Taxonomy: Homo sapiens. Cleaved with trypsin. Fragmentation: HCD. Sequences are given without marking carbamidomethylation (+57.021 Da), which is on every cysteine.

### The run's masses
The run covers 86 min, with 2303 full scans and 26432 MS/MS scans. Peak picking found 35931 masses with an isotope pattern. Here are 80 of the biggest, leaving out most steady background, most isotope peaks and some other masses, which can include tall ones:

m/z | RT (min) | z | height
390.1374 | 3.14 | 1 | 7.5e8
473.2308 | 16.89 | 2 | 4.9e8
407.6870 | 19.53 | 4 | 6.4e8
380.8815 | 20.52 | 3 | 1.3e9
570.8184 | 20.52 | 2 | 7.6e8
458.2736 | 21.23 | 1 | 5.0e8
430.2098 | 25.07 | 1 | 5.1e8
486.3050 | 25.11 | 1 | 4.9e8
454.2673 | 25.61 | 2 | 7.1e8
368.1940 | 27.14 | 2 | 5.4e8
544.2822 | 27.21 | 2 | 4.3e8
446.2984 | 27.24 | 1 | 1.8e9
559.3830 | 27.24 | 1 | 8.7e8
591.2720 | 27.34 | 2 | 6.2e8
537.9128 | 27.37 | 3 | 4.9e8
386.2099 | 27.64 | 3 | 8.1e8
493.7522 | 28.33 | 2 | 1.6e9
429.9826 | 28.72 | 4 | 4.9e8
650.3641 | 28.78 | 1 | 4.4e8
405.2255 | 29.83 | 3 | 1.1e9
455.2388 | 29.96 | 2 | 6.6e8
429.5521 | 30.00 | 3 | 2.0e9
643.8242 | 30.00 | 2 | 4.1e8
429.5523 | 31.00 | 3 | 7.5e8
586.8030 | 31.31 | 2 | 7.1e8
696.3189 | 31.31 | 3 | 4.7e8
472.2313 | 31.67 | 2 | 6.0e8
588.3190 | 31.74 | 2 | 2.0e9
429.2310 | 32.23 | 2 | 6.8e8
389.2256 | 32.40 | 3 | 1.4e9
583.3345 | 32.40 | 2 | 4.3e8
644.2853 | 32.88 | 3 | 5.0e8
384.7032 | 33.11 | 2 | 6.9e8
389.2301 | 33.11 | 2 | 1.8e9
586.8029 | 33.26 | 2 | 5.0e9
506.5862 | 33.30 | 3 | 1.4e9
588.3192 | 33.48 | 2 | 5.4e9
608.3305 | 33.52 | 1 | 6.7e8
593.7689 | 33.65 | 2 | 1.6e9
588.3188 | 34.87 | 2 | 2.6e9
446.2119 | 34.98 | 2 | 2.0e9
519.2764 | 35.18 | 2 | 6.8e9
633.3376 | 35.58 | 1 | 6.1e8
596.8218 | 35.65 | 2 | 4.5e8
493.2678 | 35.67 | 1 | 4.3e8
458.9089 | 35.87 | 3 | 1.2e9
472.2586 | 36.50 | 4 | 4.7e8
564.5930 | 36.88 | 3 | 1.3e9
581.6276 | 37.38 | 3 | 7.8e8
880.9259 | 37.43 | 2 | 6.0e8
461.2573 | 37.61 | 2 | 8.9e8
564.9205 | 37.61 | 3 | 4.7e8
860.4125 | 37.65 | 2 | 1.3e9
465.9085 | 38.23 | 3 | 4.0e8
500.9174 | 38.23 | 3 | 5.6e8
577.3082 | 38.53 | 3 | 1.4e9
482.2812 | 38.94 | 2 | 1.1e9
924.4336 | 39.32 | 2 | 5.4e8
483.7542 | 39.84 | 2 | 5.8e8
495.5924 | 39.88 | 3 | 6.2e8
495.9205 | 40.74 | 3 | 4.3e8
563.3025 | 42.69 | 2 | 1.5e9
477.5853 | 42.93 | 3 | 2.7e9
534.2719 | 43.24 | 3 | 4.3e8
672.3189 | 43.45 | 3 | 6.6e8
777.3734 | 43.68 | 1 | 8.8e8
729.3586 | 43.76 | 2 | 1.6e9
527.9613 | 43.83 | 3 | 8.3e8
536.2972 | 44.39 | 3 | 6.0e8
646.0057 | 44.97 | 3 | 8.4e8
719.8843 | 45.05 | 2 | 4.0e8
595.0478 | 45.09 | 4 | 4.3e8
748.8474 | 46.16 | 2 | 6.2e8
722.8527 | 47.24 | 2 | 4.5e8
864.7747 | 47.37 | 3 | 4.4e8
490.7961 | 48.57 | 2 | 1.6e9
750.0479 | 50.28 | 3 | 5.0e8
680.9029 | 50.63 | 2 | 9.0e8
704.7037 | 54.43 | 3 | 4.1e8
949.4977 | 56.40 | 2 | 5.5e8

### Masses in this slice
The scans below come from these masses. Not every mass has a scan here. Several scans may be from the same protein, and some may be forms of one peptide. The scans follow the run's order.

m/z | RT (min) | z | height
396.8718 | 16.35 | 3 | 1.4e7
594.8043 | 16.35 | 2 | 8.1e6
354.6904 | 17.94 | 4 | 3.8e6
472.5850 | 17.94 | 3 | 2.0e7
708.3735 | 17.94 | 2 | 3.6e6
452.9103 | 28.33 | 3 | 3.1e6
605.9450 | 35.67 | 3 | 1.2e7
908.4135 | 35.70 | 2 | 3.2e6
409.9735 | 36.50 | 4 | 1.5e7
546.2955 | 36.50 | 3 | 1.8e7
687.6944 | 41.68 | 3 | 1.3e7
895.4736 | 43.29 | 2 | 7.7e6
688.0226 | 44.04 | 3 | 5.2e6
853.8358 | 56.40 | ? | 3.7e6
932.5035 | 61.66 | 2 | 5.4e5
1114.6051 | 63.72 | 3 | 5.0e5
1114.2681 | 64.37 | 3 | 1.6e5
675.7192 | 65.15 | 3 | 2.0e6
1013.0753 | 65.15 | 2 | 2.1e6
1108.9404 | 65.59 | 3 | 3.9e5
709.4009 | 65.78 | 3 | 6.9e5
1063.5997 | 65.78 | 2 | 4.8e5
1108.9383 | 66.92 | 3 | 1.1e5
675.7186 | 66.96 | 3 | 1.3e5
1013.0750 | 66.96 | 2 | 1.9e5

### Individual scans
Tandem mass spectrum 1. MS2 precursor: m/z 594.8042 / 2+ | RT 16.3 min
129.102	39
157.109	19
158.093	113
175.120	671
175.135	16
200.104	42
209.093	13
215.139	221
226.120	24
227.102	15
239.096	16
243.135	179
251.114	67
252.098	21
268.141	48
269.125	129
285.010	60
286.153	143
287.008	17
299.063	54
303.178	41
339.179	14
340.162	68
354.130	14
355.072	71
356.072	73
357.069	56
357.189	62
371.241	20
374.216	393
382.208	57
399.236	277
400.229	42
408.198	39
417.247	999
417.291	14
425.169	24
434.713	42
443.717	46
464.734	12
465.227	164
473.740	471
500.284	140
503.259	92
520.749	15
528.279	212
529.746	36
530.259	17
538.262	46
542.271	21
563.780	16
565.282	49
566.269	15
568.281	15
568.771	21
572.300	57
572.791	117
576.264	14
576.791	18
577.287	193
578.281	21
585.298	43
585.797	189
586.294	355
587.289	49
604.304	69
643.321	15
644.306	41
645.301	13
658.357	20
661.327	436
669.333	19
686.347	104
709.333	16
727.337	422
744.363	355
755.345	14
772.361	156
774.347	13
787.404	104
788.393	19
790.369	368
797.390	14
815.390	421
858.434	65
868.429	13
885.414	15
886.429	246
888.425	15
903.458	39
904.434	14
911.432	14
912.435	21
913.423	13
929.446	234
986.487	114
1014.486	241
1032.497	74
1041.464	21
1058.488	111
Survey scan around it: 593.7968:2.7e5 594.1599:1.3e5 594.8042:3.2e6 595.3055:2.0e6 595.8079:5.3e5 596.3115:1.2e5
Peak assignments: {"175.120": "y1 +R", "303.178": "y2 +Q", "374.216": "y3 +A", "503.259": "y4 +E", "604.304": "y5 +T", "661.327": "y6 +G", "790.369": "y7 +Q(+0.98)", "473.740": "y8²⁺ +R", "538.262": "y9²⁺ +E", "243.135": "b2 +LE", "399.236": "b3 +R", "528.279": "b4 +Q(+0.98)", "585.298": "b5 +G", "686.347": "b6 +T", "815.390": "b7 +E", "408.198": "b7²⁺", "886.429": "b8 +A", "443.717": "b8²⁺", "1014.486": "b9 +Q", "157.109": "y1-H2O", "158.093": "y1-NH3", "286.153": "y2-NH3", "357.189": "y3-NH3", "643.321": "y6-H2O", "644.306": "y6-NH3", "772.361": "y7-H2O", "929.446": "y8-NH3", "464.734": "y8-H2O²⁺", "465.227": "y8-NH3²⁺", "1058.488": "y9-NH3", "529.746": "y9-NH3²⁺", "382.208": "b3-NH3", "434.713": "b8-H2O²⁺", "215.139": "a2", "371.241": "a3", "500.284": "a4", "658.357": "a6", "858.434": "a8", "986.487": "a9", "585.797": "prec-H2O²⁺", "586.294": "prec-NH3²⁺", "200.104": "internal-AQ"}
Suggested sequence: LERQ(+0.98)GTEAQR, 99%

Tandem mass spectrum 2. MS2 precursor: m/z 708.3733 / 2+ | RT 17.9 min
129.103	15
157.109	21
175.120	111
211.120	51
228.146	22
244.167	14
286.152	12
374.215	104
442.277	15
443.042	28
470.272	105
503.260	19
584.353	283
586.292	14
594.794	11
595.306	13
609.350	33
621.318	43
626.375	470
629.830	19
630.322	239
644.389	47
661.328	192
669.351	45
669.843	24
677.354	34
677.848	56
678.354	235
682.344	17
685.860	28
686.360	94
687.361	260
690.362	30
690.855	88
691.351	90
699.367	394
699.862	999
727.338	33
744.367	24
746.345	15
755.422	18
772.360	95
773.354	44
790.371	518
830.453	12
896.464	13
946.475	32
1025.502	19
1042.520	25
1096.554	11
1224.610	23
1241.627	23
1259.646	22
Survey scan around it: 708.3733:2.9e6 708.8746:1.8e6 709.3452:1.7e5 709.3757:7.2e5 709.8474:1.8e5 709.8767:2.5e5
Compared with scan 1, the neutral mass is about 227.14 Da heavier. The peaks in common include scan 1's y1, y3, y4, y6 and y7. Shifted by that mass: that scan's b2 to 470.272 (b4 here), b3 to 626.375 (b5 here), b4 to 755.422 (b6 here), b7 to 1042.520 (b9 here), b9 to 1241.627 (b11 here).
Peak assignments: {"175.120": "y1 +R", "374.215": "y3 +AQ", "503.260": "y4 +E", "661.328": "y6 +GT", "790.371": "y7 +Q(+0.98)", "946.475": "y8 +R", "228.146": "b2 +AR", "470.272": "b4 +LE", "626.375": "b5 +R", "755.422": "b6 +Q(+0.98)", "1042.520": "b9 +GTE", "1241.627": "b11 +AQ", "621.318": "b11²⁺", "157.109": "y1-H2O", "286.152": "y2-NH3", "586.292": "y5-H2O", "772.360": "y7-H2O", "773.354": "y7-NH3", "211.120": "b2-NH3", "609.350": "b5-NH3", "896.464": "b8-NH3", "1025.502": "b9-NH3", "1096.554": "b10-NH3", "1224.610": "b11-NH3", "442.277": "a4", "699.367": "prec-H2O²⁺", "699.862": "prec-NH3²⁺"}
Suggested sequence: ARLERQ(+0.98)GTEAQR, 99%

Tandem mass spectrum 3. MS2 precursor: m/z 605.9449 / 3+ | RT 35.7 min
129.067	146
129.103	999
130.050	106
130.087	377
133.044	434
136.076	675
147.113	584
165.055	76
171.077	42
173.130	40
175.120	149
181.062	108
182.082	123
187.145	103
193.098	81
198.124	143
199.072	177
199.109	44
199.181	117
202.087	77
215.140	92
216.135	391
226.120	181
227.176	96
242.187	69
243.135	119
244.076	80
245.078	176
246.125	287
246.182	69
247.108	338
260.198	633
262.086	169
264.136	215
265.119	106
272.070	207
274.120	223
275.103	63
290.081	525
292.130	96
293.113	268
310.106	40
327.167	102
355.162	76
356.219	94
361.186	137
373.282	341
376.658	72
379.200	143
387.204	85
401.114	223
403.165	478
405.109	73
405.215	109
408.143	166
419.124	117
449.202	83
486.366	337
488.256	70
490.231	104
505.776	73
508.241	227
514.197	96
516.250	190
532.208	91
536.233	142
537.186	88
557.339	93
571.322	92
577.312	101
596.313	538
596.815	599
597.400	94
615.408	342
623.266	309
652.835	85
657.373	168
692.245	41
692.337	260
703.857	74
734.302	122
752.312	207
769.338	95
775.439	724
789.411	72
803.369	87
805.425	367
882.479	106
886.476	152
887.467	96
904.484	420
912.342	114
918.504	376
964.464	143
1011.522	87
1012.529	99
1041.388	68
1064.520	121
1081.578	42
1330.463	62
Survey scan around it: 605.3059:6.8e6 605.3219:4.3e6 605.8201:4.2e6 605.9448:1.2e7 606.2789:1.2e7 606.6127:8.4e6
Peak assignments: {"147.113": "y1 +K", "260.198": "y2 +L", "373.282": "y3 +L", "187.145": "y3²⁺", "486.366": "y4 +L", "615.408": "y5 +Q(+0.98)", "775.439": "y6 +C", "904.484": "y7 +E", "1064.520": "y8 +C", "216.135": "b2 +SK", "379.200": "b3 +Y", "508.241": "b4 +E", "623.266": "b5 +N(+0.98)", "752.312": "b6 +E", "376.658": "b6²⁺", "912.342": "b7 +C", "1041.388": "b8 +E", "1330.463": "b10 +CQ(+0.98)", "129.103": "y1-H2O", "130.087": "y1-NH3", "242.187": "y2-H2O", "886.476": "y7-H2O", "198.124": "b2-H2O", "199.109": "b2-NH3", "361.186": "b3-H2O", "490.231": "b4-H2O", "734.302": "b6-H2O", "356.219": "internal-Q(+0.98)LL", "401.114": "internal-ECE-H2O", "403.165": "internal-CQ(+0.98)L", "405.109": "internal-N(+0.98)EC", "408.143": "internal-YEN(+0.98)", "419.124": "internal-ECE", "516.250": "internal-CQ(+0.98)LL", "532.208": "internal-ECQ(+0.98)L", "536.233": "internal-KYEN(+0.98)", "537.186": "internal-YEN(+0.98)E", "133.044": "C(cam) immonium", "136.076": "Y immonium"}
Suggested sequence: SKYEN(+0.98)ECECQ(+0.98)LLLK, 99%

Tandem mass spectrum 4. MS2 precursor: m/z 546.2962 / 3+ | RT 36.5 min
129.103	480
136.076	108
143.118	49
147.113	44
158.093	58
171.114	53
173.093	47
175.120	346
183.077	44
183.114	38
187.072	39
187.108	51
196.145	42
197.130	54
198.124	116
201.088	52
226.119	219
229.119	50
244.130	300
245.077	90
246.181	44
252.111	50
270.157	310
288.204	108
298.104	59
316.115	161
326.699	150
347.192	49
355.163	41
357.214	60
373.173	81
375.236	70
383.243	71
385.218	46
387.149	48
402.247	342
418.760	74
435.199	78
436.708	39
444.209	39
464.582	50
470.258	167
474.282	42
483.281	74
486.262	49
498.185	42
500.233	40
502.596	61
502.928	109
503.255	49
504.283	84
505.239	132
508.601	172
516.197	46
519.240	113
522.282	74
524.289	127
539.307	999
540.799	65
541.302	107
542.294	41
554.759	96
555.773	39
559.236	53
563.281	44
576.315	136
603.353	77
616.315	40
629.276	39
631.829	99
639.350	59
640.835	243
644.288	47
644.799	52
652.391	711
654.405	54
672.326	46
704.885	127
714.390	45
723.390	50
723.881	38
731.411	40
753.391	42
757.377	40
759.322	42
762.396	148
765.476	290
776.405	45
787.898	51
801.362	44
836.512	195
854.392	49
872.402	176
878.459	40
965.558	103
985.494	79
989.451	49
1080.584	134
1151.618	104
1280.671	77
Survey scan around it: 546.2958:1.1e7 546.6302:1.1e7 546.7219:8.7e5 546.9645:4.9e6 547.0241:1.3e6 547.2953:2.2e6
Peak assignments: {"175.120": "y1 +R", "288.204": "y2 +L", "402.247": "y3 +N", "539.307": "y4 +H", "270.157": "y4²⁺", "652.391": "y5 +L", "326.699": "y5²⁺", "765.476": "y6 +L", "383.243": "y6²⁺", "836.512": "y7 +A", "418.760": "y7²⁺", "965.558": "y8 +E", "483.281": "y8²⁺", "1080.584": "y9 +D", "540.799": "y9²⁺", "1151.618": "y10 +A", "576.315": "y10²⁺", "1280.671": "y11 +E", "640.835": "y11²⁺", "704.885": "y12²⁺ +K", "470.258": "y12³⁺", "762.396": "y13²⁺ +N(+0.98)", "508.601": "y13³⁺", "229.119": "b2 +LN(+0.98)", "357.214": "b3 +K", "486.262": "b4 +E", "672.326": "b6 +AD", "801.362": "b7 +E", "872.402": "b8 +A", "436.708": "b8²⁺", "985.494": "b9 +L", "158.093": "y1-NH3", "385.218": "y3-NH3", "522.282": "y4-NH3", "631.829": "y11-H2O²⁺", "753.391": "y13-H2O²⁺", "854.392": "b8-H2O", "173.093": "internal-EA-CO", "183.077": "internal-EA-H2O", "187.072": "internal-AD", "201.088": "internal-EA", "244.130": "internal-N(+0.98)K", "245.077": "internal-DE", "252.111": "internal-HN", "298.104": "internal-EAD-H2O", "316.115": "internal-EAD", "355.163": "internal-N(+0.98)KE-H2O", "373.173": "internal-N(+0.98)KE", "387.149": "internal-ADEA", "444.209": "internal-N(+0.98)KEA"}
Suggested sequence: LN(+0.98)KEADEALLHNLR, 99%

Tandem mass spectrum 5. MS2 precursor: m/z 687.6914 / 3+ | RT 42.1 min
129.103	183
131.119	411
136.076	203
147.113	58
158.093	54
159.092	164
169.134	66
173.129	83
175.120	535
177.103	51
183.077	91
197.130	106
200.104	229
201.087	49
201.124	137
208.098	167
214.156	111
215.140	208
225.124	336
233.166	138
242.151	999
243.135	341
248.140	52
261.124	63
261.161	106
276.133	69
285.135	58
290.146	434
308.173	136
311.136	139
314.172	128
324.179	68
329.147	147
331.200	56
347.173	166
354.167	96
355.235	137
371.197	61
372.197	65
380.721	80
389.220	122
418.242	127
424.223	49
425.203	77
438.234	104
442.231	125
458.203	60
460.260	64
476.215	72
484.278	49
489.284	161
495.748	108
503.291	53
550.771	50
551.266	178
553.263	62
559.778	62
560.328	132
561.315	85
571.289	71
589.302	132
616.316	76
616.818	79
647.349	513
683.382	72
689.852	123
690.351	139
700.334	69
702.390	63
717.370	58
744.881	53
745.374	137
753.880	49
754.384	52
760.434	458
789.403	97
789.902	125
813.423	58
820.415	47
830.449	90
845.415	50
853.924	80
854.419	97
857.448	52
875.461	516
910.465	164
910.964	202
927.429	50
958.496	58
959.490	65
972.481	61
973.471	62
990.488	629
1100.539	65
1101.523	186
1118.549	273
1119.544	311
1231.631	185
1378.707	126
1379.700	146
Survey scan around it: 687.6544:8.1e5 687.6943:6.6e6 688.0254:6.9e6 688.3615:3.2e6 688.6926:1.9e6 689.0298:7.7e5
Peak assignments: {"175.120": "y1 +R", "290.146": "y2 +D", "418.242": "y3 +K", "489.284": "y4 +A", "647.349": "y6 +SA", "324.179": "y6²⁺", "760.434": "y7 +I", "380.721": "y7²⁺", "875.461": "y8 +D", "438.234": "y8²⁺", "990.488": "y9 +D", "495.748": "y9²⁺", "1118.549": "y10 +Q", "559.778": "y10²⁺", "1231.631": "y11 +L", "616.316": "y11²⁺", "1378.707": "y12 +F", "689.852": "y12²⁺", "753.880": "y13²⁺ +Q", "789.403": "y14²⁺ +A", "853.924": "y15²⁺ +E", "910.465": "y16²⁺ +L", "242.151": "b2 +LQ", "355.235": "b3 +L", "484.278": "b4 +E", "683.382": "b6 +AQ", "830.449": "b7 +F", "158.093": "y1-NH3", "857.448": "y8-H2O", "972.481": "y9-H2O", "1100.539": "y10-H2O", "1101.523": "y10-NH3", "550.771": "y10-H2O²⁺", "551.266": "y10-NH3²⁺", "744.881": "y13-H2O²⁺", "745.374": "y13-NH3²⁺", "845.415": "y15-NH3²⁺", "225.124": "b2-NH3", "813.423": "b7-NH3", "214.156": "a2", "173.129": "internal-IS-CO", "183.077": "internal-EA-H2O", "200.104": "internal-AQ", "201.087": "internal-EA", "201.124": "internal-IS", "215.140": "internal-LE-CO", "233.166": "internal-FL-CO", "243.135": "internal-LE", "248.140": "internal-QF-CO", "261.161": "internal-FL", "276.133": "internal-QF", "311.136": "internal-EAQ-H2O", "314.172": "internal-LEA", "329.147": "internal-EAQ", "347.173": "internal-AQF", "371.197": "internal-QLE", "389.220": "internal-QFL", "442.231": "internal-QLEA", "460.260": "internal-AQFL", "476.215": "internal-EAQF", "616.818": "y11²⁺ iso1", "690.351": "y12²⁺ iso1", "754.384": "y13²⁺ iso1", "789.902": "y14²⁺ iso1", "854.419": "y15²⁺ iso1", "910.964": "y16²⁺ iso1", "1119.544": "y10 iso1", "1379.700": "y12 iso1"}
Suggested sequence: LQLEAQFLQDDISAAKDR, 99%

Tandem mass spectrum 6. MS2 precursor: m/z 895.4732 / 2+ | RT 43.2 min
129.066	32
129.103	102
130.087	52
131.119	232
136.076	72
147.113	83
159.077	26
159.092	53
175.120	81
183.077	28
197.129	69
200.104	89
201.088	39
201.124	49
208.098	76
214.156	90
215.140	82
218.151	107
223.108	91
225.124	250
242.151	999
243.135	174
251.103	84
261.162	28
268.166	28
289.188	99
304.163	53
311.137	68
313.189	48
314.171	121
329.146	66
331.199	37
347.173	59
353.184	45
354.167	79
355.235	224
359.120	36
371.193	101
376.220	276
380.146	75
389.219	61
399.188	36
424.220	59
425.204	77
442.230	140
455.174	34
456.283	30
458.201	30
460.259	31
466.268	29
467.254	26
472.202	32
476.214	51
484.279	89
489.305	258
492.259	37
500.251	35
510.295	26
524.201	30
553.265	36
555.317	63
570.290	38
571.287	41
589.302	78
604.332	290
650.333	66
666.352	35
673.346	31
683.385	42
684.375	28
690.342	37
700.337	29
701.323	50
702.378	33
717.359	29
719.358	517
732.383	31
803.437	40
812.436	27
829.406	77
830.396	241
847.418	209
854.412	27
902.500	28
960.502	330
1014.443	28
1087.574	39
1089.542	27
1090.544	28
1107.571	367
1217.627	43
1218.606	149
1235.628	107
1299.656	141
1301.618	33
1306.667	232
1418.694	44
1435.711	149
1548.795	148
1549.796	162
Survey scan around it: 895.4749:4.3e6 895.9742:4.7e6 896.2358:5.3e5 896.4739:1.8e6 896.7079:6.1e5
Relative to scan 5, the neutral mass is about 271.12 Da lighter. Recurring here: that scan's b2, b3 and b4. Moved by the same mass: scan 5's y6 to 376.220 (y4 here), y7 to 489.305 (y5 here), y8 to 604.332 (y6 here), y9 to 719.358 (y7 here), y10 to 847.418 (y8 here).
Peak assignments: {"147.113": "y1 +K", "218.151": "y2 +A", "289.188": "y3 +A", "376.220": "y4 +S", "489.305": "y5 +I", "604.332": "y6 +D", "719.358": "y7 +D", "847.418": "y8 +Q", "960.502": "y9 +L", "1107.571": "y10 +F", "1235.628": "y11 +Q", "1306.667": "y12 +A", "1435.711": "y13 +E", "1548.795": "y14 +L", "242.151": "b2 +LQ", "355.235": "b3 +L", "484.279": "b4 +E", "555.317": "b5 +A", "129.103": "y1-H2O", "130.087": "y1-NH3", "201.124": "y2-NH3", "829.406": "y8-H2O", "830.396": "y8-NH3", "1090.544": "y10-NH3", "1217.627": "y11-H2O", "1218.606": "y11-NH3", "1418.694": "y13-NH3", "225.124": "b2-NH3", "466.268": "b4-H2O", "467.254": "b4-NH3", "666.352": "b6-NH3", "812.436": "b7-H2O", "214.156": "a2", "456.283": "a4", "159.077": "internal-SA", "183.077": "internal-EA-H2O", "200.104": "internal-AQ", "201.088": "internal-EA", "215.140": "internal-LE-CO", "243.135": "internal-LE", "261.162": "internal-FL", "311.137": "internal-EAQ-H2O", "314.171": "internal-LEA", "329.146": "internal-EAQ", "347.173": "internal-AQF", "353.184": "internal-QLE-H2O", "359.120": "internal-QDD", "371.193": "internal-QLE", "389.219": "internal-QFL", "442.230": "internal-QLEA", "460.259": "internal-AQFL", "472.202": "internal-LQDD", "476.214": "internal-EAQF", "1549.796": "y14 iso1"}
Suggested sequence: LQLEAQFLQDDISAAK, 99%

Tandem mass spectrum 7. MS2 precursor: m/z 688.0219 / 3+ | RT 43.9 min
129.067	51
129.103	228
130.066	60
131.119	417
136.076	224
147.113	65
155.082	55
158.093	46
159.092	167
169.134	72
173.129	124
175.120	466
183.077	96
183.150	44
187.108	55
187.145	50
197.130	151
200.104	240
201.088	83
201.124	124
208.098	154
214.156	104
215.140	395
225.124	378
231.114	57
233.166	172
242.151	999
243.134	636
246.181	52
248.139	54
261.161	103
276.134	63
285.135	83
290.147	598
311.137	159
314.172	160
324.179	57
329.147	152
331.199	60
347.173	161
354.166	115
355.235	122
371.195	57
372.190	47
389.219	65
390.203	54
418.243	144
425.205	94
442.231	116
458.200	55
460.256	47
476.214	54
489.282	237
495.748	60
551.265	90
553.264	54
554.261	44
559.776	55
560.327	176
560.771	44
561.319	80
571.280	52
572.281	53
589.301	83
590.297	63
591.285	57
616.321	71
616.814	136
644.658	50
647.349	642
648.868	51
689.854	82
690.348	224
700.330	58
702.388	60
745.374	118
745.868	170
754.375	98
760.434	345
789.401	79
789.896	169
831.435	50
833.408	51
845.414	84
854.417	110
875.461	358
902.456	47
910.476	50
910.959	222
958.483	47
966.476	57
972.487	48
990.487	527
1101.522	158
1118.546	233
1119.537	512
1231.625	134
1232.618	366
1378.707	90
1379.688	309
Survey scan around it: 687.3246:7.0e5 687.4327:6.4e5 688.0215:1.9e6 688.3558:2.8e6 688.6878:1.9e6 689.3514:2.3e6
Against scan 5, this peptide measures about 0.99 Da heavier. Shared peaks include that scan's y9, y9²⁺, y10, y10²⁺, y11, y11²⁺, y12 and y12²⁺. Moved by the same mass, divided by the ion's charge: that scan's b7 to 831.435, y13²⁺ to 754.375, y14²⁺ to 789.896, y15²⁺ to 854.417, y16²⁺ to 910.959.
Peak assignments: {"175.120": "y1 +R", "290.147": "y2 +D", "418.243": "y3 +K", "489.282": "y4 +A", "647.349": "y6 +SA", "324.179": "y6²⁺", "760.434": "y7 +I", "875.461": "y8 +D", "990.487": "y9 +D", "495.748": "y9²⁺", "1118.546": "y10 +Q", "559.776": "y10²⁺", "1231.625": "y11 +L", "616.321": "y11²⁺", "1378.707": "y12 +F", "689.854": "y12²⁺", "754.375": "y13²⁺ +Q(+0.98)", "789.896": "y14²⁺ +A", "854.417": "y15²⁺ +E", "910.959": "y16²⁺ +L", "242.151": "b2 +LQ", "355.235": "b3 +L", "831.435": "b7", "158.093": "y1-NH3", "972.487": "y9-H2O", "1101.522": "y10-NH3", "551.265": "y10-NH3²⁺", "745.374": "y13-H2O²⁺", "745.868": "y13-NH3²⁺", "845.414": "y15-H2O²⁺", "966.476": "y17-NH3²⁺", "225.124": "b2-NH3", "214.156": "a2", "173.129": "internal-IS-CO", "183.077": "internal-EA-H2O", "201.088": "internal-EA", "201.124": "internal-IS", "215.140": "internal-LE-CO", "233.166": "internal-FL-CO", "243.134": "internal-LE", "261.161": "internal-FL", "314.172": "internal-LEA", "371.195": "internal-QLE", "389.219": "internal-FLQ", "390.203": "internal-Q(+0.98)FL", "442.231": "internal-QLEA"}
Suggested sequence: LQLEAQ(+0.98)FLQDDISAAKDR, 65%; alternatively LQLEAQFLQ(+0.98)DDISAAKDR, 25%
The site of the modification is ambiguous.

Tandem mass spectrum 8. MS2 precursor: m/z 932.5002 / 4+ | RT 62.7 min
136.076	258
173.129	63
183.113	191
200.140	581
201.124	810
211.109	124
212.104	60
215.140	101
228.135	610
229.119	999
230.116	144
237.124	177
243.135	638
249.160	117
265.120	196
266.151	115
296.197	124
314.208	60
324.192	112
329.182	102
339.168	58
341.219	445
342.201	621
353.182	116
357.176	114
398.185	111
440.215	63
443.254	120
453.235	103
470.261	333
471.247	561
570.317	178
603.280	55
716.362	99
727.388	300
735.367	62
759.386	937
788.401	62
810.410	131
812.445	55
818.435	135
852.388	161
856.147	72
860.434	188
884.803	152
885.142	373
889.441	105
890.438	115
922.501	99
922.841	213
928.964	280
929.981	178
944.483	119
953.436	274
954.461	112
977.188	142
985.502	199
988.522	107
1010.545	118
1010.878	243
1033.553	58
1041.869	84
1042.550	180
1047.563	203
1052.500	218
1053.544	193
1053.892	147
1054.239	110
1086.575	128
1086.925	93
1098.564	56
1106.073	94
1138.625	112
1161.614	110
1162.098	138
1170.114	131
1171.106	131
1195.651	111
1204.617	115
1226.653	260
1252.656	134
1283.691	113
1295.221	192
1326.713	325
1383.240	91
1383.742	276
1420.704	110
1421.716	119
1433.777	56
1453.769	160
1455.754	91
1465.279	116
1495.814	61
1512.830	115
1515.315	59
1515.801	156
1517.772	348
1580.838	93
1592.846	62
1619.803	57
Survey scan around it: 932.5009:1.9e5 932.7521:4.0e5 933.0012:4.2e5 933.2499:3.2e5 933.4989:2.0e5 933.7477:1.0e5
Peak assignments: {"852.388": "y7", "953.436": "y8 +T", "1052.500": "y9 +V", "1420.704": "y13", "1517.772": "y14 +P", "759.386": "y14²⁺", "860.434": "y16²⁺ +TT", "928.964": "y17²⁺ +H", "985.502": "y18²⁺ +I", "1106.073": "y20²⁺ +QI", "1170.114": "y21²⁺ +Q", "1226.653": "y22²⁺ +L", "1326.713": "y24²⁺ +SI", "884.803": "y24³⁺", "1383.240": "y25²⁺ +I", "922.501": "y25³⁺", "1515.315": "y27²⁺ +TY", "1010.545": "y27³⁺", "229.119": "b2 +N(+0.98)L", "342.201": "b3 +L", "471.247": "b4 +E", "570.317": "b5 +V", "889.441": "y8-CH4SO", "1453.769": "y14-CH4SO", "727.388": "y14-CH4SO²⁺", "1033.553": "y19-NH3²⁺", "1161.614": "y21-NH3²⁺", "1455.754": "y26-H2O²⁺", "211.109": "b2-H2O", "324.192": "b3-H2O", "453.235": "b4-H2O", "944.483": "b8-H2O", "201.124": "a2", "314.208": "a3", "443.254": "a4", "200.140": "internal-VQ-CO", "212.104": "internal-QT-H2O", "215.140": "internal-LE-CO", "228.135": "internal-VQ", "230.116": "internal-QT", "237.124": "internal-TY-CO", "243.135": "internal-LE", "265.120": "internal-TY", "266.151": "internal-PPA", "329.182": "internal-VQT", "339.168": "internal-EVQ-H2O", "353.182": "internal-PPAS", "357.176": "internal-EVQ", "470.261": "internal-LEVQ", "136.076": "Y immonium", "885.142": "y24³⁺ iso1", "890.438": "y8-CH4SO iso1", "922.841": "y25³⁺ iso1", "1010.878": "y27³⁺ iso1", "1383.742": "y25²⁺ iso1", "1421.716": "y13 iso1"}
Suggested sequence: N(+0.98)LLEVQTYISILQQIIHTTPPASIVTSGM(+15.99)REEK, 35%; alternatively NLLEVQTYISILQQIIHTTPPASIVTSGM(+15.99)REEK at M+1, 30%; alternatively NLLEVQ(+0.98)TYISILQQIIHTTPPASIVTSGM(+15.99)REEK, 15%; alternatively something unlisted, 20%

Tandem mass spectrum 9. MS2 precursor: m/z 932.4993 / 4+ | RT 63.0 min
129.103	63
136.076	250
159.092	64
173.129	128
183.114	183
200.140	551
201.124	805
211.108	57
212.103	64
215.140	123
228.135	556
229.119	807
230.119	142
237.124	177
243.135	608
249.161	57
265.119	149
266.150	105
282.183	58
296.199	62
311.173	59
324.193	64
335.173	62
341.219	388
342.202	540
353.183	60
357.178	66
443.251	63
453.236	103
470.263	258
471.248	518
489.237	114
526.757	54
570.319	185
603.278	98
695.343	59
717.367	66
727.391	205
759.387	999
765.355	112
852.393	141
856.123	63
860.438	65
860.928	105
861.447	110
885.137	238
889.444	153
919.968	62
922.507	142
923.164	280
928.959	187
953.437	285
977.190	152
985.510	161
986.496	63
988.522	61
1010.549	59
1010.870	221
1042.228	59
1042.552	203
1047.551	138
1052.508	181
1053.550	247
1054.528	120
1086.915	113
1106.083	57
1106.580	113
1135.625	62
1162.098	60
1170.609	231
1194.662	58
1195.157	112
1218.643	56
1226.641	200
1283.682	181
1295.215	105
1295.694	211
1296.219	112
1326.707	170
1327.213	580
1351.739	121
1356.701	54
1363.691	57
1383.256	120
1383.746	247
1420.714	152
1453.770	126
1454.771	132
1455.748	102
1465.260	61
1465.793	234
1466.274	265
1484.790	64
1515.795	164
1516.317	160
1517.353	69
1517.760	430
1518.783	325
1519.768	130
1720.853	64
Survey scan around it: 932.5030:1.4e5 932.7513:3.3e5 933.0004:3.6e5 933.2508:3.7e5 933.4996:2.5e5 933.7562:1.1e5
Peak assignments: {"765.355": "y6", "852.393": "y7 +S", "953.437": "y8 +T", "1052.508": "y9 +V", "526.757": "y9²⁺", "1420.714": "y13", "1517.760": "y14 +P", "759.387": "y14²⁺", "860.438": "y16²⁺ +TT", "928.959": "y17²⁺ +H", "985.510": "y18²⁺ +I", "1106.083": "y20²⁺ +QI", "1170.609": "y21²⁺ +Q(+0.98)", "1283.682": "y23²⁺ +IL", "856.123": "y23³⁺", "1327.213": "y24²⁺ +S", "885.137": "y24³⁺", "1383.746": "y25²⁺ +I", "1465.260": "y26²⁺ +Y", "977.190": "y26³⁺", "1515.795": "y27²⁺ +T", "1010.870": "y27³⁺", "1053.550": "y28³⁺ +Q", "228.135": "b2 +NL", "341.219": "b3 +L", "470.263": "b4 +E", "129.103": "y1-H2O", "889.444": "y8-CH4SO", "1453.770": "y14-CH4SO", "727.391": "y14-CH4SO²⁺", "919.968": "y17-H2O²⁺", "1162.098": "y21-NH3²⁺", "1218.643": "y22-NH3²⁺", "1351.739": "y25-CH4SO²⁺", "211.108": "b2-NH3", "324.193": "b3-NH3", "453.236": "b4-NH3", "200.140": "a2", "173.129": "internal-IS-CO", "183.114": "internal-IS-H2O", "201.124": "internal-IS", "215.140": "internal-LE-CO", "229.119": "internal-EV", "237.124": "internal-TY-CO", "243.135": "internal-LE", "265.119": "internal-TY", "266.150": "internal-PPA", "342.202": "internal-LEV", "353.183": "internal-PPAS", "357.178": "internal-EVQ", "443.251": "internal-SILQ(+0.98)", "136.076": "Y immonium", "1106.580": "y20²⁺ iso1", "1454.771": "y14-CH4SO iso1"}
Suggested sequence: NLLEVQTYISILQ(+0.98)QIIHTTPPASIVTSGM(+15.99)REEK, 60%; alternatively NLLEVQTYISILQQ(+0.98)IIHTTPPASIVTSGM(+15.99)REEK, 30%
The site of the modification is ambiguous.

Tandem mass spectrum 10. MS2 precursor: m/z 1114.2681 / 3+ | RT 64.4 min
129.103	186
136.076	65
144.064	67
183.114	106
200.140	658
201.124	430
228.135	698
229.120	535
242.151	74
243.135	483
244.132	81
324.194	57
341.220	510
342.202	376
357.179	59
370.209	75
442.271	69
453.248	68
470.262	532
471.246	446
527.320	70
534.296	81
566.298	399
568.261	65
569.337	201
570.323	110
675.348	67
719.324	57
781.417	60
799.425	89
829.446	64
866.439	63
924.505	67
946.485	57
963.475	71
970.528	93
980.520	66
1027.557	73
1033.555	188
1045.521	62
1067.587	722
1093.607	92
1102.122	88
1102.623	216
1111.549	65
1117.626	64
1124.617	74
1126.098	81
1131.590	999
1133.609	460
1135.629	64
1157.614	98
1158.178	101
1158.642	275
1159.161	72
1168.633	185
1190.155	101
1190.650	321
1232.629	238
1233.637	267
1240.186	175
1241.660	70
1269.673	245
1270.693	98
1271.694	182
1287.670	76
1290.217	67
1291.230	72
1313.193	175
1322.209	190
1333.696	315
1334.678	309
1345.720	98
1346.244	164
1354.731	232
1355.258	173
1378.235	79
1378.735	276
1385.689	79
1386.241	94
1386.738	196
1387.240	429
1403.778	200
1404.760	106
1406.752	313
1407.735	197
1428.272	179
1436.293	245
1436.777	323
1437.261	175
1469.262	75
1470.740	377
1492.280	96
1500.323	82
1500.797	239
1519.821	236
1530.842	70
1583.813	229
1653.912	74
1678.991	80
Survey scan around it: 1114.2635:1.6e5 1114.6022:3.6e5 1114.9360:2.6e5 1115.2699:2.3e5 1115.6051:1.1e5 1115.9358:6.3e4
Peak assignments: {"866.439": "y8", "1131.590": "y11 +PPA", "566.298": "y11²⁺", "1232.629": "y12 +T", "1333.696": "y13 +T", "1470.740": "y14 +H", "1583.813": "y15 +I", "1033.555": "y19²⁺", "1133.609": "y21²⁺ +SI", "1190.155": "y22²⁺ +I", "1271.694": "y23²⁺ +Y", "1322.209": "y24²⁺ +T", "1386.738": "y25²⁺ +Q(+0.98)", "1436.293": "y26²⁺ +V", "1500.797": "y27²⁺ +E", "228.135": "b2 +NL", "341.220": "b3 +L", "470.262": "b4 +E", "569.337": "b5 +V", "799.425": "b7 +Q(+0.98)T", "1067.587": "y11-CH4SO", "534.296": "y11-CH4SO²⁺", "1168.633": "y12-CH4SO", "1406.752": "y14-CH4SO", "1519.821": "y15-CH4SO", "1124.617": "y21-H2O²⁺", "1290.217": "y24-CH4SO²⁺", "1313.193": "y24-H2O²⁺", "1354.731": "y25-CH4SO²⁺", "1378.235": "y25-NH3²⁺", "1492.280": "y27-NH3²⁺", "324.194": "b3-NH3", "781.417": "b7-H2O", "200.140": "a2", "442.271": "a4", "183.114": "internal-IS-H2O", "201.124": "internal-IS", "229.120": "internal-EV", "242.151": "internal-LQ", "243.135": "internal-LE", "342.202": "internal-LEV", "370.209": "internal-LQQ", "453.248": "internal-IHTT", "471.246": "internal-LEVQ(+0.98)", "136.076": "Y immonium", "1233.637": "y12 iso1", "1387.240": "y25²⁺ iso1"}
Suggested sequence: NLLEVQ(+0.98)TYISILQQIIHTTPPASIVTSGM(+15.99)R, 90%

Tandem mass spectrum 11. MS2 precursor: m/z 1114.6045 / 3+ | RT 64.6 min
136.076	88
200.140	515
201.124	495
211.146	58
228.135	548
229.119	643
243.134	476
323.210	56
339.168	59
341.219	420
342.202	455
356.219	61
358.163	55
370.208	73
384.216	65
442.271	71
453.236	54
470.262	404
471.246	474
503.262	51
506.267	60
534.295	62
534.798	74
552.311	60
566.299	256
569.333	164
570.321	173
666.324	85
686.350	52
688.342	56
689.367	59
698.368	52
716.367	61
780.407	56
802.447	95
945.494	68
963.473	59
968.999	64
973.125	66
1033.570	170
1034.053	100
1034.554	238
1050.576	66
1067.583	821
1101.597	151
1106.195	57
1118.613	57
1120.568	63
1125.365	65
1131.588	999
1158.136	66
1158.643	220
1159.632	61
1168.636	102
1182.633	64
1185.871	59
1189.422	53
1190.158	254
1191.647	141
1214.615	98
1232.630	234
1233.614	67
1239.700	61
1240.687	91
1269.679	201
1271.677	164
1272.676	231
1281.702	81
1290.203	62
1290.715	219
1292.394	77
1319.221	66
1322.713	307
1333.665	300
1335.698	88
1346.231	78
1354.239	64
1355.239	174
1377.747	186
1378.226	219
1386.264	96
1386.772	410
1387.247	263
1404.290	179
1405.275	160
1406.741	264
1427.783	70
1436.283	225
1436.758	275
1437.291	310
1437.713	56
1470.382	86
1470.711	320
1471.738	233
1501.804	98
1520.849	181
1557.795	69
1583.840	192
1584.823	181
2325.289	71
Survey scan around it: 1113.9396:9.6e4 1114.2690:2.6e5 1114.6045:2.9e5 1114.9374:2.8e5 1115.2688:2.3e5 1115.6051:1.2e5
Peak assignments: {"666.324": "y6", "1131.588": "y11", "566.299": "y11²⁺", "1232.630": "y12 +T", "1333.665": "y13 +T", "1470.711": "y14 +H", "1583.840": "y15 +I", "1033.570": "y19²⁺", "1190.158": "y22²⁺ +ISI", "1271.677": "y23²⁺ +Y", "1436.283": "y26²⁺ +VQ(+0.98)T", "228.135": "b2 +NL", "341.219": "b3 +L", "470.262": "b4 +E", "569.333": "b5 +V", "698.368": "b6 +Q(+0.98)", "1281.702": "b23²⁺", "802.447": "y8-CH4SO", "1067.583": "y11-CH4SO", "534.295": "y11-CH4SO²⁺", "1168.636": "y12-CH4SO", "1214.615": "y12-H2O", "1269.679": "y13-CH4SO", "1406.741": "y14-CH4SO", "1239.700": "y23-CH4SO²⁺", "1377.747": "y25-H2O²⁺", "1378.226": "y25-NH3²⁺", "323.210": "b3-H2O", "453.236": "b4-NH3", "552.311": "b5-NH3", "1272.676": "b23-H2O²⁺", "1501.804": "b28-NH3²⁺", "200.140": "a2", "342.202": "internal-LEV", "356.219": "internal-LLE", "358.163": "internal-EVQ(+0.98)", "370.208": "internal-LQQ", "471.246": "internal-LEVQ(+0.98)", "136.076": "Y immonium", "534.798": "y11-CH4SO²⁺ iso1"}
Suggested sequence: NLLEVQ(+0.98)TYISILQQIIHTTPPASIVTSGM(+15.99)R at M+1, 85%; alternatively something unlisted, 15%

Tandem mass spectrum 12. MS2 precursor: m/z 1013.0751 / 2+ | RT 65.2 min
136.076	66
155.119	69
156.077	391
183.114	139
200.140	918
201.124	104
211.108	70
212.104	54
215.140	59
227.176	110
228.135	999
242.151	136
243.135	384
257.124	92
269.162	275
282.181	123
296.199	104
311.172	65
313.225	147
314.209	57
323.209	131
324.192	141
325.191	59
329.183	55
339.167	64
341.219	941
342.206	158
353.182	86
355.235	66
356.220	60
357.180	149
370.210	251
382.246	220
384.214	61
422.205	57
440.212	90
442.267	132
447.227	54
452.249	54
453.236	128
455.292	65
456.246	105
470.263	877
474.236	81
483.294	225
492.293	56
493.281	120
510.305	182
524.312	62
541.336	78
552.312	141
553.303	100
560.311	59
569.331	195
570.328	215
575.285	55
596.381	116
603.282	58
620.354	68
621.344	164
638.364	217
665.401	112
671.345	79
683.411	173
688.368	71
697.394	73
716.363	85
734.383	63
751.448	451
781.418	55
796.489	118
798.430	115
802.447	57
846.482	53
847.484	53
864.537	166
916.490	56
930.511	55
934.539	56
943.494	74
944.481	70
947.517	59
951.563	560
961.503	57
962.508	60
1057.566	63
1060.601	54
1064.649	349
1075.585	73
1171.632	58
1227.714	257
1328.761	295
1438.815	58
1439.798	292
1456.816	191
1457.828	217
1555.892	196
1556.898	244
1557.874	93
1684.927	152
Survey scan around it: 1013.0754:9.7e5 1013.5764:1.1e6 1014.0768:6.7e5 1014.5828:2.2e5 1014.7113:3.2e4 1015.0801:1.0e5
Relative to scan 10, this peptide measures about 1315.65 Da lighter. Shared peaks include scan 10's b2, b3, b4 and b5.
Peak assignments: {"156.077": "y1 +H", "269.162": "y2 +I", "382.246": "y3 +I", "510.305": "y4 +Q", "638.364": "y5 +Q", "751.448": "y6 +L", "864.537": "y7 +I", "951.563": "y8 +S", "1064.649": "y9 +I", "1227.714": "y10 +Y", "1328.761": "y11 +T", "1456.816": "y12 +Q", "1555.892": "y13 +V", "1684.927": "y14 +E", "228.135": "b2 +NL", "341.219": "b3 +L", "470.263": "b4 +E", "569.331": "b5 +V", "697.394": "b6 +Q", "798.430": "b7 +T", "961.503": "b8 +Y", "492.293": "y4-H2O", "493.281": "y4-NH3", "621.344": "y5-NH3", "934.539": "y8-NH3", "524.312": "y9-NH3²⁺", "1438.815": "y12-H2O", "1439.798": "y12-NH3", "211.108": "b2-NH3", "323.209": "b3-H2O", "324.192": "b3-NH3", "452.249": "b4-H2O", "453.236": "b4-NH3", "781.418": "b7-NH3", "943.494": "b8-H2O", "944.481": "b8-NH3", "1057.566": "b9-NH3", "200.140": "a2", "313.225": "a3", "442.267": "a4", "541.336": "a5", "183.114": "internal-IS-H2O", "201.124": "internal-IS", "215.140": "internal-LE-CO", "227.176": "internal-LL", "242.151": "internal-LQ", "243.135": "internal-LE", "257.124": "internal-QQ", "296.199": "internal-ISI-H2O", "311.172": "internal-VQT-H2O", "314.209": "internal-ISI", "329.183": "internal-VQT", "339.167": "internal-EVQ-H2O", "342.206": "internal-LEV", "355.235": "internal-ILQ", "356.220": "internal-LLE", "357.180": "internal-EVQ", "370.210": "internal-LQQ", "483.294": "internal-ILQQ", "136.076": "Y immonium", "962.508": "b8 iso1", "1457.828": "y12 iso1", "1556.898": "y13 iso1"}
Suggested sequence: NLLEVQTYISILQQIIH, 99%

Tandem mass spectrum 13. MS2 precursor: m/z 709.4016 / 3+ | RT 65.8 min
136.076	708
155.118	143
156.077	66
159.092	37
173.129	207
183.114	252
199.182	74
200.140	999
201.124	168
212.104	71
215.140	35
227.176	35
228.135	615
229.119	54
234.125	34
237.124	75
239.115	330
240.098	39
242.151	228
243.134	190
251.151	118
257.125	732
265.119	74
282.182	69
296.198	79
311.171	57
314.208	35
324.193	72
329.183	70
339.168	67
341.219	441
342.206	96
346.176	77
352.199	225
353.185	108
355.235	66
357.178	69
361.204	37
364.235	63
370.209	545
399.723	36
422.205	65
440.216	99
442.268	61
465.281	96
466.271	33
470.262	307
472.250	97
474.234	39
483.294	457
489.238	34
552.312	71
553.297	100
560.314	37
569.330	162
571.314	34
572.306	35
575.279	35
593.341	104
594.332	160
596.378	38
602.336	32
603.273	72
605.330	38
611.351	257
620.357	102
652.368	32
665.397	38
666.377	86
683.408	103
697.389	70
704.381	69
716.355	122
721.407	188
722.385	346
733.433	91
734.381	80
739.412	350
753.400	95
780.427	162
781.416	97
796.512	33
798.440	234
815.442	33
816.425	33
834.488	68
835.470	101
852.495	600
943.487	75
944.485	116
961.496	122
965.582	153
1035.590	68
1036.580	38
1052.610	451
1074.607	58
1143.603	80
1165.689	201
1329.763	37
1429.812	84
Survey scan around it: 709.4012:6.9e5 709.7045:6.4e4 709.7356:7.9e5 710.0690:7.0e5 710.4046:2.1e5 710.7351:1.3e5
Against scan 12, this peptide measures about 101.05 Da heavier. Recurring here: scan 12's b2, b3, b4, b5, b6, b7 and b8. Shifted by that mass: that scan's y1 to 257.125 (y2 here), y2 to 370.209 (y3 here), y3 to 483.294 (y4 here), y4 to 611.351 (y5 here), y5 to 739.412 (y6 here).
Peak assignments: {"257.125": "y2 +HT", "370.209": "y3 +I", "483.294": "y4 +I", "242.151": "y4²⁺", "611.351": "y5 +Q", "739.412": "y6 +Q", "852.495": "y7 +L", "965.582": "y8 +I", "1052.610": "y9 +S", "1165.689": "y10 +I", "1429.812": "y12 +TY", "228.135": "b2 +NL", "341.219": "b3 +L", "470.262": "b4 +E", "569.330": "b5 +V", "697.389": "b6 +Q", "798.440": "b7 +T", "961.496": "b8 +Y", "239.115": "y2-H2O", "352.199": "y3-H2O", "465.281": "y4-H2O", "593.341": "y5-H2O", "594.332": "y5-NH3", "721.407": "y6-H2O", "722.385": "y6-NH3", "361.204": "y6-H2O²⁺", "834.488": "y7-H2O", "835.470": "y7-NH3", "1035.590": "y9-NH3", "324.193": "b3-NH3", "780.427": "b7-H2O", "781.416": "b7-NH3", "943.487": "b8-H2O", "1143.603": "b10-H2O", "200.140": "a2", "442.268": "a4", "173.129": "internal-IS-CO", "183.114": "internal-IS-H2O", "199.182": "internal-LL-CO", "201.124": "internal-IS", "215.140": "internal-LE-CO", "227.176": "internal-LL", "229.119": "internal-EV", "237.124": "internal-TY-CO", "243.134": "internal-LE", "251.151": "internal-IH", "265.119": "internal-TY", "296.198": "internal-ISI-H2O", "311.171": "internal-VQT-H2O", "314.208": "internal-ISI", "329.183": "internal-VQT", "339.168": "internal-EVQ-H2O", "342.206": "internal-LEV", "355.235": "internal-ILQ", "357.178": "internal-EVQ", "364.235": "internal-IIH", "136.076": "Y immonium"}
Suggested sequence: NLLEVQTYISILQQIIHT, 99%

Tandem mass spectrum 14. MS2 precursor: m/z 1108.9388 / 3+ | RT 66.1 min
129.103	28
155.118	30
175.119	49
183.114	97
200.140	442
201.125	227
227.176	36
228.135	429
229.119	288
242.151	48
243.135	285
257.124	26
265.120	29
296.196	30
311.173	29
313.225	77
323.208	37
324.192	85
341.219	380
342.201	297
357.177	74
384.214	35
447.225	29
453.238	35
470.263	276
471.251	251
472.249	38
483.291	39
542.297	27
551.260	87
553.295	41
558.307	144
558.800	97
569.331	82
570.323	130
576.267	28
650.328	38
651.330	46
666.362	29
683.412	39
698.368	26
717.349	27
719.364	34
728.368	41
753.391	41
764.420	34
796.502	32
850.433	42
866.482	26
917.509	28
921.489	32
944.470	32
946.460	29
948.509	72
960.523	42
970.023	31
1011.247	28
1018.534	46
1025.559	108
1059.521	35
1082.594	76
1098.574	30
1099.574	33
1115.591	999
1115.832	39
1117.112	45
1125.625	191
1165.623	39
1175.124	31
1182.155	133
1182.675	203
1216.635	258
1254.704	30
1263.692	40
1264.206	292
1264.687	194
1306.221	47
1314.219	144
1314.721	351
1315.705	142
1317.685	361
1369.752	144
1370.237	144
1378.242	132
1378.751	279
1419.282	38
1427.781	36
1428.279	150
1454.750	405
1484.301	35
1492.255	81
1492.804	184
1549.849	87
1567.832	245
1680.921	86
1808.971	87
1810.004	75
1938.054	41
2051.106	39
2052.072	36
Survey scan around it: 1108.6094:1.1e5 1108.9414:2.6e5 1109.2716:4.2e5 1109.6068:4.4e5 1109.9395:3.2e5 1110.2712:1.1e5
Relative to scan 10, the neutral mass is about 15.99 Da lighter. Shared peaks include that scan's b2, b3, b4 and b5. Shifted by that mass, divided by the ion's charge: scan 10's y8 to 850.433, y11 to 1115.591, y11²⁺ to 558.307, y12 to 1216.635, y13 to 1317.685.
Peak assignments: {"175.119": "y1 +R", "551.260": "y5", "650.328": "y6 +V", "850.433": "y8 +SI", "921.489": "y9 +A", "1018.534": "y10 +P", "1115.591": "y11 +P", "558.307": "y11²⁺", "1216.635": "y12 +T", "1317.685": "y13 +T", "1454.750": "y14 +H", "1567.832": "y15 +I", "1680.921": "y16 +I", "1808.971": "y17 +Q", "1025.559": "y19²⁺ +LQ", "1125.625": "y21²⁺ +SI", "1182.155": "y22²⁺ +I", "1263.692": "y23²⁺ +Y", "1314.219": "y24²⁺ +T", "1378.751": "y25²⁺ +Q(+0.98)", "1428.279": "y26²⁺ +V", "1492.804": "y27²⁺ +E", "228.135": "b2 +NL", "341.219": "b3 +L", "470.263": "b4 +E", "569.331": "b5 +V", "698.368": "b6 +Q(+0.98)", "1098.574": "y11-NH3", "719.364": "y14-NH3²⁺", "960.523": "y18-NH3²⁺", "1117.112": "y21-NH3²⁺", "1254.704": "y23-H2O²⁺", "1369.752": "y25-H2O²⁺", "1370.237": "y25-NH3²⁺", "1419.282": "y26-H2O²⁺", "1484.301": "y27-NH3²⁺", "323.208": "b3-H2O", "324.192": "b3-NH3", "453.238": "b4-NH3", "944.470": "b8-H2O", "200.140": "a2", "313.225": "a3", "183.114": "internal-IS-H2O", "201.125": "internal-IS", "227.176": "internal-LL", "229.119": "internal-EV", "242.151": "internal-LQ", "243.135": "internal-LE", "257.124": "internal-QQ", "265.120": "internal-TY", "342.201": "internal-LEV", "483.291": "internal-ILQQ", "1099.574": "y11-NH3 iso1", "1314.721": "y24²⁺ iso1"}
Suggested sequence: NLLEVQ(+0.98)TYISILQQIIHTTPPASIVTSGMR, 95%

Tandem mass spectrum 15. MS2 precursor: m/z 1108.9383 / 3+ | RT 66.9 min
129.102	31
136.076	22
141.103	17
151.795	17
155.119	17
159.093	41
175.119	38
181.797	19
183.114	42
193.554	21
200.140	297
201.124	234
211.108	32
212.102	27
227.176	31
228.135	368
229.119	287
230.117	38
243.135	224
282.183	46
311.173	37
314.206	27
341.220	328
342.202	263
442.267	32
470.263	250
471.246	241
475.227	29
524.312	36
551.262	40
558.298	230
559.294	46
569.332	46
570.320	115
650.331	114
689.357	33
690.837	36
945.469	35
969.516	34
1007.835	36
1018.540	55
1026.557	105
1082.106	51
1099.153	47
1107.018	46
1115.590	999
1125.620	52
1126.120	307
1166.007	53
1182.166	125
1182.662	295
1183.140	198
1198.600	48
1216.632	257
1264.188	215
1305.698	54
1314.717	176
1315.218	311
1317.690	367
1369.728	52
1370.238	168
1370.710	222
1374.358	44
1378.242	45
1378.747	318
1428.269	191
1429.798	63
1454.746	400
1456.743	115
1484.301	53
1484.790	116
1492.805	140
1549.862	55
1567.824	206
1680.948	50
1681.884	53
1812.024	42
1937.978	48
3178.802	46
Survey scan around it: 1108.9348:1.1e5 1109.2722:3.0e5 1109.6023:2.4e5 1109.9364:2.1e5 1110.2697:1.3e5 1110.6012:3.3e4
Peak assignments: {"175.119": "y1 +R", "551.262": "y5", "650.331": "y6 +V", "1018.540": "y10", "1115.590": "y11 +P", "558.298": "y11²⁺", "1216.632": "y12 +T", "1317.690": "y13 +T", "1454.746": "y14 +H", "1567.824": "y15 +I", "969.516": "y18²⁺ +Q(+0.98)QI", "1126.120": "y21²⁺ +SIL", "1182.662": "y22²⁺ +I", "1264.188": "y23²⁺ +Y", "1314.717": "y24²⁺ +T", "1378.747": "y25²⁺ +Q", "1428.269": "y26²⁺ +V", "1492.805": "y27²⁺ +E", "228.135": "b2 +NL", "341.220": "b3 +L", "470.263": "b4 +E", "569.332": "b5 +V", "1305.698": "y24-H2O²⁺", "1369.728": "y25-H2O²⁺", "1370.238": "y25-NH3²⁺", "1484.301": "y27-NH3²⁺", "211.108": "b2-NH3", "1429.798": "b26-NH3²⁺", "200.140": "a2", "442.267": "a4", "183.114": "internal-IS-H2O", "201.124": "internal-IS", "212.102": "internal-QT-H2O", "227.176": "internal-LL", "229.119": "internal-EV", "230.117": "internal-QT", "243.135": "internal-LE", "314.206": "internal-ISI", "342.202": "internal-LEV", "136.076": "Y immonium", "1315.218": "y24²⁺ iso1"}
Suggested sequence: NLLEVQTYISILQ(+0.98)QIIHTTPPASIVTSGMR, 45%; alternatively NLLEVQTYISILQQ(+0.98)IIHTTPPASIVTSGMR, 30%; alternatively something unlisted, 25%
The site of the modification is ambiguous.

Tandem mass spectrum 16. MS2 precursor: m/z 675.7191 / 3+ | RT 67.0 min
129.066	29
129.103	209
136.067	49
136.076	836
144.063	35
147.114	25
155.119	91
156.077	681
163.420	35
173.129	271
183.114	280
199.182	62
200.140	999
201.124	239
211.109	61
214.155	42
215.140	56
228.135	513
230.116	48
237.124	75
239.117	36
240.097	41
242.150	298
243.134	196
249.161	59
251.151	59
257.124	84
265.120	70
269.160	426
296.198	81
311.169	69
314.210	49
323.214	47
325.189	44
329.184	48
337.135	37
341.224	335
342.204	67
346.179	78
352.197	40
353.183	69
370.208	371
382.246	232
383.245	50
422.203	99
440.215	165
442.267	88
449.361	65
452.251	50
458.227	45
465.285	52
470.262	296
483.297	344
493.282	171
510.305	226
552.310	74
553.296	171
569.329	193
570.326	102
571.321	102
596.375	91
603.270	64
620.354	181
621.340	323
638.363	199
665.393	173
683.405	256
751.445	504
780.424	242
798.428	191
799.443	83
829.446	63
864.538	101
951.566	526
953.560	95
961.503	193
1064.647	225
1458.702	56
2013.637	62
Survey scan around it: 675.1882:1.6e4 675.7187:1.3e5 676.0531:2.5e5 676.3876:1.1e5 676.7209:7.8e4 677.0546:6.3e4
The same neutral mass as scan 12, in a different charge state, but 2 min later. Recurring here: that scan's y2, y3, y4, y5, y6, y7, y8 and y9.
Peak assignments: {"156.077": "y1 +H", "269.160": "y2 +I", "382.246": "y3 +I", "510.305": "y4 +Q", "638.363": "y5 +Q", "751.445": "y6 +L", "864.538": "y7 +I", "951.566": "y8 +S", "1064.647": "y9 +I", "228.135": "b2 +NL", "341.224": "b3 +L", "470.262": "b4 +E", "569.329": "b5 +V", "961.503": "b8 +QTY", "251.151": "y2-H2O", "493.282": "y4-NH3", "621.340": "y5-NH3", "311.169": "y5-NH3²⁺", "211.109": "b2-NH3", "323.214": "b3-H2O", "452.251": "b4-H2O", "552.310": "b5-NH3", "780.424": "b7-H2O", "200.140": "a2", "442.267": "a4", "173.129": "internal-IS-CO", "183.114": "internal-IS-H2O", "201.124": "internal-IS", "214.155": "internal-LQ-CO", "215.140": "internal-LE-CO", "230.116": "internal-QT", "237.124": "internal-TY-CO", "242.150": "internal-LQ", "243.134": "internal-LE", "257.124": "internal-QQ", "265.120": "internal-TY", "296.198": "internal-ISI-H2O", "314.210": "internal-ISI", "329.184": "internal-VQT", "342.204": "internal-LEV", "370.208": "internal-LQQ", "458.227": "internal-EVQT", "483.297": "internal-ILQQ", "136.076": "Y immonium"}
Suggested sequence: NLLEVQTYISILQQIIH, 99%

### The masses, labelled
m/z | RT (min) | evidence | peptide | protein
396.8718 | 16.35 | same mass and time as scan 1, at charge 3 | LERQ(+0.98)GTEAQR | BFSP1
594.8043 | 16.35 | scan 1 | LERQ(+0.98)GTEAQR | BFSP1
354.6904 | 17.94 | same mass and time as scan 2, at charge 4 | ARLERQ(+0.98)GTEAQR | BFSP1
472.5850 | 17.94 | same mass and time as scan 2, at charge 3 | ARLERQ(+0.98)GTEAQR | BFSP1
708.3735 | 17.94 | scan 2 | ARLERQ(+0.98)GTEAQR | BFSP1
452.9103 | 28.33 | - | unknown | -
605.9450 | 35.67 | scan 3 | SKYEN(+0.98)ECECQ(+0.98)LLLK | BFSP1
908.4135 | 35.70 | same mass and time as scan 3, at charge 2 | SKYEN(+0.98)ECECQ(+0.98)LLLK | BFSP1
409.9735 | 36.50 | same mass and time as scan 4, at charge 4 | LN(+0.98)KEADEALLHNLR | BFSP1
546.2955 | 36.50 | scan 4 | LN(+0.98)KEADEALLHNLR | BFSP1
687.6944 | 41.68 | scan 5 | LQLEAQFLQDDISAAKDR | BFSP1
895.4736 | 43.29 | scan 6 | LQLEAQFLQDDISAAK | BFSP1
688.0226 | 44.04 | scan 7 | LQLEAQ(+0.98)FLQDDISAAKDR (site uncertain) | BFSP1
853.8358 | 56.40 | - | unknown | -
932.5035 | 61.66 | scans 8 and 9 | NLLEVQTYISILQ(+0.98)QIIHTTPPASIVTSGM(+15.99)REEK (site uncertain) | BFSP1
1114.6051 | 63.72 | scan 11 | NLLEVQ(+0.98)TYISILQQIIHTTPPASIVTSGM(+15.99)R at M+1 | BFSP1
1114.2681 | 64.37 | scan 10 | NLLEVQ(+0.98)TYISILQQIIHTTPPASIVTSGM(+15.99)R | BFSP1
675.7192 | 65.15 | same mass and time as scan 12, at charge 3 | NLLEVQTYISILQQIIH | BFSP1
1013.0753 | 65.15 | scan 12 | NLLEVQTYISILQQIIH | BFSP1
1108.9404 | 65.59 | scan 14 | NLLEVQ(+0.98)TYISILQQIIHTTPPASIVTSGMR | BFSP1
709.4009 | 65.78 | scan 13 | NLLEVQTYISILQQIIHT | BFSP1
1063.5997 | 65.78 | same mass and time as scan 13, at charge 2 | NLLEVQTYISILQQIIHT | BFSP1
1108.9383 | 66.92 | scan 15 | NLLEVQTYISILQ(+0.98)QIIHTTPPASIVTSGMR (only a guess) | BFSP1, if the peptide is right
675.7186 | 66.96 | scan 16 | NLLEVQTYISILQQIIH | BFSP1
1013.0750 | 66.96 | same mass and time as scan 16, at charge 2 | NLLEVQTYISILQQIIH | BFSP1

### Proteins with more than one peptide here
- Scans 1, 2, 3, 4, 5, 6, 7, 9, 10, 11, 12, 13, 14 and 16: 10 peptides of Filensin (BFSP1, Q12934). These scans cover residues 107-118, 125-138, 144-175 and 179-211 of its 665 residues. Scans 8 and 15 may belong here too.